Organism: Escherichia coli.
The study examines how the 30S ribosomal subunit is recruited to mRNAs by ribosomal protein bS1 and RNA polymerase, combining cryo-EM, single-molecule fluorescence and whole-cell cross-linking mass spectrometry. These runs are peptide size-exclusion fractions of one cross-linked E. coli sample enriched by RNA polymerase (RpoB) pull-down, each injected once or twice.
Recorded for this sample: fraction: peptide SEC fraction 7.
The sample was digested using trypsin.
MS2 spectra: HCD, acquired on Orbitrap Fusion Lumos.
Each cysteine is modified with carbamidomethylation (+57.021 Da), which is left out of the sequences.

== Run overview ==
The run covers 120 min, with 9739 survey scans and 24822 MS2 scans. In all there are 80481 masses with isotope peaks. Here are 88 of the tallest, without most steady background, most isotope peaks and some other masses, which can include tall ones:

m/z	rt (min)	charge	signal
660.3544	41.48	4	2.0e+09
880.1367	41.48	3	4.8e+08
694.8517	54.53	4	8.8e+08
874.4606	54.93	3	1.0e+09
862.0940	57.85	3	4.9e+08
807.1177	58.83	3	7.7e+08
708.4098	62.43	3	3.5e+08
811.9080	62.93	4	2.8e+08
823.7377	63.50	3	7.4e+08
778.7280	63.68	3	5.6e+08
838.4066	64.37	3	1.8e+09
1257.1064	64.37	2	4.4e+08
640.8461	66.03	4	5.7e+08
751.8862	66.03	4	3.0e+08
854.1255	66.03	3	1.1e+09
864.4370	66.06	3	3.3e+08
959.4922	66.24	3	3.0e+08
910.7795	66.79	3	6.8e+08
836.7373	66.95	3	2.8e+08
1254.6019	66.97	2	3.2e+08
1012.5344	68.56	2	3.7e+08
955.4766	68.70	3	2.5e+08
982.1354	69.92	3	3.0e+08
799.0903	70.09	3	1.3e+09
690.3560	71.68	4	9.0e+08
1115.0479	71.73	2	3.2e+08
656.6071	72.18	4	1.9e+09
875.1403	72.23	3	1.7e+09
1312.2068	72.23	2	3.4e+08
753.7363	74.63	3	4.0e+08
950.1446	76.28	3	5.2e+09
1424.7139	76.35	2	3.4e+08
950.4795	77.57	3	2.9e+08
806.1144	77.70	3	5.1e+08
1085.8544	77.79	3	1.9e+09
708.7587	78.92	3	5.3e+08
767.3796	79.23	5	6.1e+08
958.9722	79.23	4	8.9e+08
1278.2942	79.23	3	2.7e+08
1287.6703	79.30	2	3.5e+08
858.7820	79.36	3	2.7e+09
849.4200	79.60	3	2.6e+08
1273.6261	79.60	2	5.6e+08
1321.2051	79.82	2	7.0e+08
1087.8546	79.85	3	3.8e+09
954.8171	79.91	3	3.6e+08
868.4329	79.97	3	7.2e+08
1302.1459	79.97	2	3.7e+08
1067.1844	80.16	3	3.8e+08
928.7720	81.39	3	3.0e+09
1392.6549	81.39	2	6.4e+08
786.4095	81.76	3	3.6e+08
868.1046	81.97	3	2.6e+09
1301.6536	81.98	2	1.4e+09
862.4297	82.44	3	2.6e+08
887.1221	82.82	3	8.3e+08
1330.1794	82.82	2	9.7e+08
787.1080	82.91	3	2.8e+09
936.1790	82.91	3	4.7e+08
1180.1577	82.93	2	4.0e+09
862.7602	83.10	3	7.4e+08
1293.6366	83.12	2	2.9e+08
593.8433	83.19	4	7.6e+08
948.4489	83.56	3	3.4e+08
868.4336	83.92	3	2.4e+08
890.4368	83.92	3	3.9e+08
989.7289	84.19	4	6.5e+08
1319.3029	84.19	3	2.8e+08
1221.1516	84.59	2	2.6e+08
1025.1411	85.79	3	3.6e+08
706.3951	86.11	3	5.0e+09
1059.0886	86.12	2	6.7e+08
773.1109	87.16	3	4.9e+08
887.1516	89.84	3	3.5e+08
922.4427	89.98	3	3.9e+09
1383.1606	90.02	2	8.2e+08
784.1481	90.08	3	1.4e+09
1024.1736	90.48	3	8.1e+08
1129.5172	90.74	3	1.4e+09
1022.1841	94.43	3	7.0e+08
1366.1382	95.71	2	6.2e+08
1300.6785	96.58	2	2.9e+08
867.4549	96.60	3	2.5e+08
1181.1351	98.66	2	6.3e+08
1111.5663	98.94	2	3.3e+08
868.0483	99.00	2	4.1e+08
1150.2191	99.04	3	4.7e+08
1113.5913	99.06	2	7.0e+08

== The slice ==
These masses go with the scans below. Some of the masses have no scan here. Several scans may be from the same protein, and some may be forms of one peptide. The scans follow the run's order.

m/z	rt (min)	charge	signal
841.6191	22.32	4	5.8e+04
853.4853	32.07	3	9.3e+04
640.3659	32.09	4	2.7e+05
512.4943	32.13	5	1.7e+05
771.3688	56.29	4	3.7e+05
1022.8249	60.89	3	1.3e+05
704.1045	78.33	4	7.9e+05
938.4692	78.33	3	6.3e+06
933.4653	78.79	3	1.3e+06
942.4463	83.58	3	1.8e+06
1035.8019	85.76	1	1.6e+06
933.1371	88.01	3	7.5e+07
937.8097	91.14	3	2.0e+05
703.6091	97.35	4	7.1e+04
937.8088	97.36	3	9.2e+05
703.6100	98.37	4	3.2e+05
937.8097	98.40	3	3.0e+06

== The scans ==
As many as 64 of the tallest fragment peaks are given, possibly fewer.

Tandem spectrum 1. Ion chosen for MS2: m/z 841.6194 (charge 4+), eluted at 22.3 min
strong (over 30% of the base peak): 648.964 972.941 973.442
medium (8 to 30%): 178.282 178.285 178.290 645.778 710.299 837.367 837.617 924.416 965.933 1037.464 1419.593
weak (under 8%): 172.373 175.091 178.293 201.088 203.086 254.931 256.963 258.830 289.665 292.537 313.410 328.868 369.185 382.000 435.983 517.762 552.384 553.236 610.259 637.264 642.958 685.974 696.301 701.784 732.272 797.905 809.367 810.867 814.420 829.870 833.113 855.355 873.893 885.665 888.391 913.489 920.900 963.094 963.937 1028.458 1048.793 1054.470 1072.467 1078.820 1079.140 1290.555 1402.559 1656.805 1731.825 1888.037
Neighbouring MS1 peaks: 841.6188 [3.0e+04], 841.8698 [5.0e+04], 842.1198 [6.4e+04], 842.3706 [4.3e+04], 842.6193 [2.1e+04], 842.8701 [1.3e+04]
Peaks accounted for: 814.420 is y7; 913.489 is y8 +V; 809.367 is y14++; 873.893 is y15++ +E; 924.416 is y16++ +T; 972.941 is y17++ +P; 648.964 is y17+++; 1037.464 is y18++ +E; 1054.470 is y27+++; 203.086 is b2 +MA; 553.236 is b9++; 610.259 is b10++ +N; 1290.555 is b11 +A; 645.778 is b11++; 1419.593 is b12 +E; 710.299 is b12++; 963.937 is y17-H2O++; 1028.458 is y18-H2O++; 637.264 is b11-NH3++; 1402.559 is b12-NH3; 701.784 is b12-NH3++; 175.091 is a2; 837.367 is p-NH3++++; 201.088 is int(AE); 837.617 is p-NH3++++ isotope; 973.442 is y17++ isotope
Best hit: MAEENKWTDNAEPTEDSSDYHVTTSQHAR(me) [outside chance, 35%]; else something unlisted [favoured, 65%]

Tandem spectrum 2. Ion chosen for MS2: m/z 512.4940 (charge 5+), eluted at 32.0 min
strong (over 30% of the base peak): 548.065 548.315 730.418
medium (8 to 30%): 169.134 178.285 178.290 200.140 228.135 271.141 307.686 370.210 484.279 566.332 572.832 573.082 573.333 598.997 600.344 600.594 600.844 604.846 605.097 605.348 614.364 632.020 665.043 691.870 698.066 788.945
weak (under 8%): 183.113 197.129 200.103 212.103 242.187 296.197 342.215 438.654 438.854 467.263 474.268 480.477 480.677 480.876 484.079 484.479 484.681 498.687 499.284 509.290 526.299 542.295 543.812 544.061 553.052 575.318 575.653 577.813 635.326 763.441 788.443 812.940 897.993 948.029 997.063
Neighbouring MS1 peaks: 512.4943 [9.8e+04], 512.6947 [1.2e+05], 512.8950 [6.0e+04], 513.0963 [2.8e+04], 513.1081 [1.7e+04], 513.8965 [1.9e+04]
Peaks accounted for: 614.364 is y5; 307.686 is y5++; 577.813 is y10++; 635.326 is y11++ +D; 691.870 is y12++ +I; 812.940 is y14++ +NK; 542.295 is y14+++; 575.318 is y15+++ +V; 897.993 is y16++ +A; 598.997 is y16+++; 632.020 is y17+++ +V; 997.063 is y18++ +V; 665.043 is y18+++; 698.066 is y19+++ +V; 730.418 is y20+++ +P; 763.441 is y21+++ +V; 484.079 is y22^5 +Q; 271.141 is b3 +AAQ; 370.210 is b4 +V; 467.263 is b5 +P; 566.332 is b6 +V; 548.315 is b6-H2O; 342.215 is a4; 169.134 is int(VP-CO); 197.129 is int(VP); 200.103 is int(AQ); 200.140 is int(QV-CO); 228.135 is int(QV); 242.187 is int(KI); 296.197 is int(VPV); 484.279 is y22^5 isotope; 484.479 is y22^5 2nd isotope; 484.681 is y22^5 3rd isotope; 575.653 is y15+++ isotope
Best hit: AAQVPVVVAVNKIDKPEADPDRVK [secure, 99%]

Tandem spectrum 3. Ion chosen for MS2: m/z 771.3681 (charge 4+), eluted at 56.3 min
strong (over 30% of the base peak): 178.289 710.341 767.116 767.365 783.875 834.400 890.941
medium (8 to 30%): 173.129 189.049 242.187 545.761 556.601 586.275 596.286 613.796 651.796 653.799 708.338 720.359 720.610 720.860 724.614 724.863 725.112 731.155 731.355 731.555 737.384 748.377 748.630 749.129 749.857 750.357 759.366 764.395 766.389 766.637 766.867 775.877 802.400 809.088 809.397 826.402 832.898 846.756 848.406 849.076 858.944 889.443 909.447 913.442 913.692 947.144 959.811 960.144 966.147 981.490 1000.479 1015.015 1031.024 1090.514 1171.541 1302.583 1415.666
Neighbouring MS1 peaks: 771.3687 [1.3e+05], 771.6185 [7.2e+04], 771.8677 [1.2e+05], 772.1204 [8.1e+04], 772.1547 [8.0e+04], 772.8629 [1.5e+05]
Peaks accounted for: 1090.514 is y10; 545.761 is y10++; 596.286 is y11++ +T; 653.799 is y12++ +D; 710.341 is y13++ +L; 783.875 is y14++ +F; 834.400 is y15++ +T; 556.601 is y15+++; 890.941 is y16++ +I; 1000.479 is b9; 1171.541 is b11 +NG; 586.275 is b11++; 1302.583 is b12 +M; 651.796 is b12++; 1415.666 is b13 +I; 708.338 is b13++; 809.397 is b23+++; 802.400 is y15-CH4SO++; 858.944 is y16-CH4SO++; 749.857 is b14-H2O++; 766.867 is p-H2O++++; 767.116 is p-NH3++++; 750.357 is b14-H2O++ isotope; 767.365 is p-NH3++++ isotope
Best hit: IGAYHVETENGMITFLDTPGHAAFTSM(ox)R [favoured, 70%]; else IGAYHVETENGMITFLDTP(ox)GHAAFTSMR [outside chance, 15%]
The fragments leave the site open.

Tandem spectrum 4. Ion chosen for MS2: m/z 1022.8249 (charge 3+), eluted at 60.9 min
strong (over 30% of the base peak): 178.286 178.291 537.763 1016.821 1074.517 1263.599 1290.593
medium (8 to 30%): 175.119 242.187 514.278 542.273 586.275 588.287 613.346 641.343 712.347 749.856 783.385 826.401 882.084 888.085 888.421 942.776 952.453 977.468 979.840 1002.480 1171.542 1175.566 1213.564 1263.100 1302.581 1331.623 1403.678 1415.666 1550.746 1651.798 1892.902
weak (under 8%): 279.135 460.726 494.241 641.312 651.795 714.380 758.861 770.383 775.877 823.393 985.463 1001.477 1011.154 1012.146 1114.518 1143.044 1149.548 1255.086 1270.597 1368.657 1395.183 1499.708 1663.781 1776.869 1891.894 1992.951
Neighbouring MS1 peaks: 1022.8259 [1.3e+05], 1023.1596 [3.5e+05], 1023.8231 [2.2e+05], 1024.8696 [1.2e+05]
Peaks accounted for: 175.119 is y1 +R; 494.241 is y4 +TSM; 641.312 is y5 +F; 712.347 is y6 +A; 783.385 is y7 +A; 460.726 is y8++ +H; 977.468 is y9 +G; 1074.517 is y10 +P; 537.763 is y10++; 1175.566 is y11 +T; 588.287 is y11++; 1290.593 is y12 +D; 1403.678 is y13 +L; 1550.746 is y14 +F; 775.877 is y14++; 1651.798 is y15 +T; 826.401 is y15++; 1263.100 is y23++; 1331.623 is y24++ +H; 542.273 is b5; 641.343 is b6 +V; 770.383 is b7 +E; 1114.518 is b10 +TEN; 1171.542 is b11 +G; 586.275 is b11++; 1302.581 is b12 +M; 651.795 is b12++; 1415.666 is b13 +I; 758.861 is b14++ +T; 1663.781 is b15 +F; 1776.869 is b16 +L; 1891.894 is b17 +D; 1992.951 is b18 +T; 749.856 is b14-H2O++; 823.393 is b15-H2O++; 514.278 is a5; 613.346 is a6; 1016.821 is p-H2O+++; 1263.599 is y23++ isotope; 1892.902 is b17 isotope
Best hit: IGAYHVETENGMITFLDTPGHAAFTSMR [secure, 99%]

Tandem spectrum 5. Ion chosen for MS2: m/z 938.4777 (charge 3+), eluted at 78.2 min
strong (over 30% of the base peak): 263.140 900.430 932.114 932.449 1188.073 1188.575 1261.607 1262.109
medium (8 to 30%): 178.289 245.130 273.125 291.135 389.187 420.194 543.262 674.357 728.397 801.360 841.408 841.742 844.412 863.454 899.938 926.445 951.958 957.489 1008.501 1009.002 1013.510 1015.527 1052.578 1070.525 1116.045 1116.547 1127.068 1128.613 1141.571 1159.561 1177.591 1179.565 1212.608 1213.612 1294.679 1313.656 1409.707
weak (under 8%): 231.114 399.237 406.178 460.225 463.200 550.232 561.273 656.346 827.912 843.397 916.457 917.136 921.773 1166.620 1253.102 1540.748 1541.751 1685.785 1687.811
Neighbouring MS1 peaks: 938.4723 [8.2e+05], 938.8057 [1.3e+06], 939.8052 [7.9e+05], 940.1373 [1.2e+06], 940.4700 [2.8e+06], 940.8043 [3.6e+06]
Peaks accounted for: 801.360 is y7; 900.430 is y8 +V; 1013.510 is y9 +L; 1141.571 is y10 +Q; 1212.608 is y11 +A; 1313.656 is y12 +T; 1685.785 is y15 +DQE; 843.397 is y15++; 899.938 is y16++ +I; 1070.525 is y19++ +NQV; 1127.068 is y20++ +I; 1177.591 is y21++ +T; 389.187 is b4; 460.225 is b5 +A; 561.273 is b6 +T; 674.357 is b7 +I; 916.457 is b9 +NQ; 1015.527 is b10 +V; 1128.613 is b11 +I; 543.262 is b6-H2O; 656.346 is b7-H2O; 917.136 is p-CH4SO+++
Best hit: LGAM(ox)ATINQVIDQETAQLVAEEMGHK [probable, 90%]

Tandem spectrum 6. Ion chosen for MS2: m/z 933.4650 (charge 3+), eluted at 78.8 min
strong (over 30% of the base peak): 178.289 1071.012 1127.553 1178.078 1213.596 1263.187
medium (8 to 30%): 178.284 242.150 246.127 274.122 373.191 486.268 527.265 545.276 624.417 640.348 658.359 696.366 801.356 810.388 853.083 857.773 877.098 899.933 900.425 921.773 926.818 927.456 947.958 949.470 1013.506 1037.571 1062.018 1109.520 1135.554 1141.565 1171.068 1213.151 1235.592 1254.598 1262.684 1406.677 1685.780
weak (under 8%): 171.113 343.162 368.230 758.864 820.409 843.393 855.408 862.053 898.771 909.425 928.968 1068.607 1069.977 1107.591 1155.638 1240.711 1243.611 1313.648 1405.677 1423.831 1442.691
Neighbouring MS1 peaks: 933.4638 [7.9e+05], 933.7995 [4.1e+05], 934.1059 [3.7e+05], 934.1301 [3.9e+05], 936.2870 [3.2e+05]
Compared with scan 5, the neutral mass is about 15.04 Da lighter. Recurring here: scan 5's y7, y8, y9, y10, y12, y15, y15++ and y16++.
Peaks accounted for: 801.356 is y7; 900.425 is y8 +V; 1013.506 is y9 +L; 1141.565 is y10 +Q; 1313.648 is y12 +TA; 1442.691 is y13 +E; 1685.780 is y15 +DQ; 843.393 is y15++; 899.933 is y16++ +I; 949.470 is y17++ +V; 1071.012 is y19++ +N(deam)Q; 1127.553 is y20++ +I; 1178.078 is y21++ +T; 1213.596 is y22++ +A; 853.083 is y23+++ +M; 171.113 is b2 +LG; 242.150 is b3 +A; 373.191 is b4 +M; 545.276 is b6 +AT; 658.359 is b7 +I; 527.265 is b6-H2O; 640.348 is b7-H2O; 927.456 is p-H2O+++; 274.122 is int(AMA); 343.162 is int(N(deam)QV)
Best hit: LGAMATIN(deam)QVIDQETAQLVAEEMGHK [favoured, 75%]; else LGAMATINQ(deam)VIDQETAQLVAEEMGHK [outside chance, 20%]
The fragments leave the site open.

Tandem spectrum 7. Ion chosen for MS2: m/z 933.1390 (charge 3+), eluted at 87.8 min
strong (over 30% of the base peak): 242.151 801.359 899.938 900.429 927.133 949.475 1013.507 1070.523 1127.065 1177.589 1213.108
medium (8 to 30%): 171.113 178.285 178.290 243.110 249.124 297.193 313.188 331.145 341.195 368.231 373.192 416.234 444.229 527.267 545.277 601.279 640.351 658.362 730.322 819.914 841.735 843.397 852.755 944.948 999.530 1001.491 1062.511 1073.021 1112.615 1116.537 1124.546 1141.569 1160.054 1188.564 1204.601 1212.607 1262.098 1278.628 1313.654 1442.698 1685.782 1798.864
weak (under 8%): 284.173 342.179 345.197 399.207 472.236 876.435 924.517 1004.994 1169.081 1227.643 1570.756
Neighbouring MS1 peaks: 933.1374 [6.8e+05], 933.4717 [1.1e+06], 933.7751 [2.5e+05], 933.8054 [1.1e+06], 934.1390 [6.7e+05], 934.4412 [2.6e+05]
Relative to scan 5, the neutral mass is about 16.02 Da lighter. Shared peaks include that scan's y11, y12, y15, y15++, y16++, y19++, y20++ and y21++. Shifted by that mass: scan 5's b10 to 999.530, b11 to 1112.615.
Peaks accounted for: 284.173 is y2 +HK; 341.195 is y3 +G; 472.236 is y4 +M; 601.279 is y5 +E; 730.322 is y6 +E; 801.359 is y7 +A; 900.429 is y8 +V; 1013.507 is y9 +L; 1141.569 is y10 +Q; 1212.607 is y11 +A; 1313.654 is y12 +T; 1442.698 is y13 +E; 1570.756 is y14 +Q; 1685.782 is y15 +D; 843.397 is y15++; 1798.864 is y16 +I; 899.938 is y16++; 949.475 is y17++ +V; 1070.523 is y19++ +NQ; 1127.065 is y20++ +I; 1177.589 is y21++ +T; 1213.108 is y22++ +A; 1278.628 is y23++ +M; 852.755 is y23+++; 876.435 is y24+++ +A; 171.113 is b2 +LG; 242.151 is b3 +A; 373.192 is b4 +M; 444.229 is b5 +A; 545.277 is b6 +T; 658.362 is b7 +I; 999.530 is b10 +NQV; 1112.615 is b11 +I; 1227.643 is b12 +D; 1124.546 is y10-NH3; 1004.994 is y18-NH3++; 1169.081 is y21-NH3++; 1204.601 is y22-NH3++; 527.267 is b6-H2O; 640.351 is b7-H2O; 345.197 is a4; 416.234 is a5; 927.133 is p-H2O+++; 243.110 is int(NQ); 313.188 is int(AQL); 331.145 is int(GAMA); 342.179 is int(NQV)
Best hit: LGAMATINQVIDQETAQLVAEEMGHK [secure, 99%]

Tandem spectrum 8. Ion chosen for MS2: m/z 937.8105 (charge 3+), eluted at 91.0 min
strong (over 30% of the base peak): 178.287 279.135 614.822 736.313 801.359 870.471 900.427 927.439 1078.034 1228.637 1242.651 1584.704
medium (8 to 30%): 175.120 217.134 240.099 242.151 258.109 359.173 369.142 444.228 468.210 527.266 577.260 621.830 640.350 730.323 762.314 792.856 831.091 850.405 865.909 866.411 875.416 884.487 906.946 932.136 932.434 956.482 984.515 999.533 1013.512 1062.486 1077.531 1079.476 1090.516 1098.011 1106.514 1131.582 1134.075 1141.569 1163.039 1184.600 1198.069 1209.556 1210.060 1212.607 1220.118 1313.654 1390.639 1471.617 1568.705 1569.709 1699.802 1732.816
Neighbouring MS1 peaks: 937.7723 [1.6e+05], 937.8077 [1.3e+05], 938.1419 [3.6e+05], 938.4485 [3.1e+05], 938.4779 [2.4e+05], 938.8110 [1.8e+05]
Peaks accounted for: no ion series assigned
Best hit: no reliable match

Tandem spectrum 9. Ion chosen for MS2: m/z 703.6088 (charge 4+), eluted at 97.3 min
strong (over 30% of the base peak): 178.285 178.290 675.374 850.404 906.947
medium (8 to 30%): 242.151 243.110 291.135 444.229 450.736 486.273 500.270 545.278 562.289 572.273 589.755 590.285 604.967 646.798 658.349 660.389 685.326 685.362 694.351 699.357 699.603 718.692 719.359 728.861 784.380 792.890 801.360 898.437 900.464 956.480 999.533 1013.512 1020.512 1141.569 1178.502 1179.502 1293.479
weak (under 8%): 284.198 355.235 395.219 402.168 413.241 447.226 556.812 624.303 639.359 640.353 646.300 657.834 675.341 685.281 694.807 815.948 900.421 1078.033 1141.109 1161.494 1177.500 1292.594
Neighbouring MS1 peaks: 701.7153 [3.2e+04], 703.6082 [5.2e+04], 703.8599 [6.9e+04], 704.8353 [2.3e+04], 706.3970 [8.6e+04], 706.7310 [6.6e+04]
Against scan 7, this peptide measures about 14.01 Da heavier. The peaks in common include scan 7's b3, b5, b6, b10, y7, y8, y9 and y10. Moved by the same mass, divided by the ion's charge: scan 7's y15++ to 850.404, y16++ to 906.947, y17++ to 956.480.
Peaks accounted for: 801.360 is y7; 900.421 is y8 +V; 1013.512 is y9 +L; 1141.569 is y10 +Q; 728.861 is y13++ +E(me)TA; 792.890 is y14++ +Q; 850.404 is y15++ +D; 906.947 is y16++ +I; 604.967 is y16+++; 956.480 is y17++ +V; 1020.512 is y18++ +Q; 718.692 is y19+++ +N; 675.341 is y25++++; 242.151 is b3 +LGA; 444.229 is b5 +MA; 545.278 is b6 +T; 900.464 is b9 +INQ; 999.533 is b10 +V; 562.289 is y10-H2O++; 784.380 is y14-NH3++; 898.437 is y16-NH3++; 640.353 is b7-H2O; 699.357 is p-NH3++++; 243.110 is int(NQ); 284.198 is int(LVA); 413.241 is int(LVAE); 699.603 is p-NH3++++ isotope
Best hit: LGAMATINQVIDQE(me)TAQLVAEEMGHK [probable, 85%]; else something unlisted [outside chance, 15%]

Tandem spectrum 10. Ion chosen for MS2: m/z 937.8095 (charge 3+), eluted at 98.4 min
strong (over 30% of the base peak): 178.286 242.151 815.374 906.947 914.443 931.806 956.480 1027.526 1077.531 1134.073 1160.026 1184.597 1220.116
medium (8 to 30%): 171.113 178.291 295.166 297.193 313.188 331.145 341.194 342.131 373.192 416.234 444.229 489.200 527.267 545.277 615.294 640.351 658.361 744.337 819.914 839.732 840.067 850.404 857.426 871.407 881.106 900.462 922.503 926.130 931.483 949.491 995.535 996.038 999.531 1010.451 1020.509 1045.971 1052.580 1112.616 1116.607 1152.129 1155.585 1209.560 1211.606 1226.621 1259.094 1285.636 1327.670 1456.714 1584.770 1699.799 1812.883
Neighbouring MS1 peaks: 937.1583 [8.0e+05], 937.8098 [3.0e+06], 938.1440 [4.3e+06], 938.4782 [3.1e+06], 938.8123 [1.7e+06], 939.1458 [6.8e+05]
The same neutral mass as scan 9, in a different charge state. A modification may sit on another residue here, which would move the fragments between the two sites. Shared peaks include that scan's b5, b6, b9, b10, y15++, y16++, y17++ and y18++.
Peaks accounted for: 341.194 is y3 +GHK; 615.294 is y5 +E(me)M; 744.337 is y6 +E; 815.374 is y7 +A; 914.443 is y8 +V; 1027.526 is y9 +L; 1155.585 is y10 +Q; 1226.621 is y11 +A; 1327.670 is y12 +T; 1456.714 is y13 +E; 1584.770 is y14 +Q; 1699.799 is y15 +D; 850.404 is y15++; 1812.883 is y16 +I; 906.947 is y16++; 956.480 is y17++ +V; 1020.509 is y18++ +Q; 1077.531 is y19++ +N; 1134.073 is y20++ +I; 1184.597 is y21++ +T; 1220.116 is y22++ +A; 1285.636 is y23++ +M; 857.426 is y23+++; 881.106 is y24+++ +A; 171.113 is b2 +LG; 242.151 is b3 +A; 373.192 is b4 +M; 444.229 is b5 +A; 545.277 is b6 +T; 658.361 is b7 +I; 900.462 is b9 +NQ; 999.531 is b10 +V; 1112.616 is b11 +I; 1211.606 is y22-NH3++; 527.267 is b6-H2O; 640.351 is b7-H2O; 416.234 is a5; 931.806 is p-H2O+++; 313.188 is int(AQL); 331.145 is int(GAMA)
Best hit: LGAMATINQVIDQETAQLVAEE(me)MGHK [probable, 85%]; else something unlisted [outside chance, 15%]

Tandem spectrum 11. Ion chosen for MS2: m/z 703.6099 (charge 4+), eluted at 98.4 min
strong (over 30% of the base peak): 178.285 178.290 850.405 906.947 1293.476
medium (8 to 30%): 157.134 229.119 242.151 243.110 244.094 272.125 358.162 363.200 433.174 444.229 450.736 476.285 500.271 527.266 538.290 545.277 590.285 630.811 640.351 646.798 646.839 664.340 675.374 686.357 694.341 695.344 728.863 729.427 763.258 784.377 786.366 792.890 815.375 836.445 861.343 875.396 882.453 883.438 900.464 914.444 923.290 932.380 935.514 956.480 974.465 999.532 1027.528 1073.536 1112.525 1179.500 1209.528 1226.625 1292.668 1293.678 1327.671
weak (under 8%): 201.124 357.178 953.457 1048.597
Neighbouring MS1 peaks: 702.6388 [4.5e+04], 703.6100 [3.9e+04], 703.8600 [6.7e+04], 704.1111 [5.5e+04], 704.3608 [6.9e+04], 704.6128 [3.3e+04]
Peaks accounted for: 815.375 is y7; 914.444 is y8 +V; 1027.528 is y9 +L; 1226.625 is y11 +AQ; 1327.671 is y12 +T; 664.340 is y12++; 728.863 is y13++ +E; 792.890 is y14++ +Q; 850.405 is y15++ +D; 906.947 is y16++ +I; 956.480 is y17++ +V; 242.151 is b3 +LGA; 444.229 is b5 +MA; 545.277 is b6 +T; 900.464 is b9 +INQ; 999.532 is b10 +V; 784.377 is y14-NH3++; 527.266 is b6-H2O; 640.351 is b7-H2O; 882.453 is b9-H2O; 883.438 is b9-NH3; 201.124 is int(ID-CO); 229.119 is int(ID); 243.110 is int(NQ); 244.094 is int(DQ); 357.178 is int(IDQ)
Best hit: LGAMATINQVIDQETAQLVAE(me)EMGHK [uncertain, 40%]; else LGAMATINQVIDQETAQLVAEE(me)MGHK [uncertain, 40%]; else something unlisted [outside chance, 20%]
The fragments leave the site open.

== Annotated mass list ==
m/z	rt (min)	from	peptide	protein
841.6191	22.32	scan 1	MAEENKWTDNAEPTEDSSDYHVTTSQHAR(me) (only a guess)	infB, if the peptide is right
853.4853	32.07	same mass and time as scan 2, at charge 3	AAQVPVVVAVNKIDKPEADPDRVK	infB
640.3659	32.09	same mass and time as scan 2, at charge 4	AAQVPVVVAVNKIDKPEADPDRVK	infB
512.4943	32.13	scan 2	AAQVPVVVAVNKIDKPEADPDRVK	infB
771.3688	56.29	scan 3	IGAYHVETENGMITFLDTPGHAAFTSM(ox)R (site uncertain)	infB
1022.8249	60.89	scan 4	IGAYHVETENGMITFLDTPGHAAFTSMR	infB
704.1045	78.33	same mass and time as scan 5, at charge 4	LGAM(ox)ATINQVIDQETAQLVAEEMGHK	infB
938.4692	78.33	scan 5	LGAM(ox)ATINQVIDQETAQLVAEEMGHK	infB
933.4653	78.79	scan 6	LGAMATIN(deam)QVIDQETAQLVAEEMGHK (site uncertain)	infB
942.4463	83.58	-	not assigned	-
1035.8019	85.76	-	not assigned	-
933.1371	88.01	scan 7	LGAMATINQVIDQETAQLVAEEMGHK	infB
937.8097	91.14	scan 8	not assigned	-
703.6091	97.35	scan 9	LGAMATINQVIDQE(me)TAQLVAEEMGHK	infB
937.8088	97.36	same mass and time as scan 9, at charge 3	LGAMATINQVIDQE(me)TAQLVAEEMGHK	infB
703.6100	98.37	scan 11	LGAMATINQVIDQETAQLVAE(me)EMGHK (site uncertain)	infB
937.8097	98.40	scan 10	LGAMATINQVIDQETAQLVAEE(me)MGHK	infB

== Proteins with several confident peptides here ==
- Scans 2, 3, 4, 5, 6, 7, 9, 10 and 11: 3 peptides of Translation initiation factor IF-2 (infB, P0A706). These scans cover residues 339-364, 428-455 and 488-511 of its 890 residues. Scan 1 may belong here too.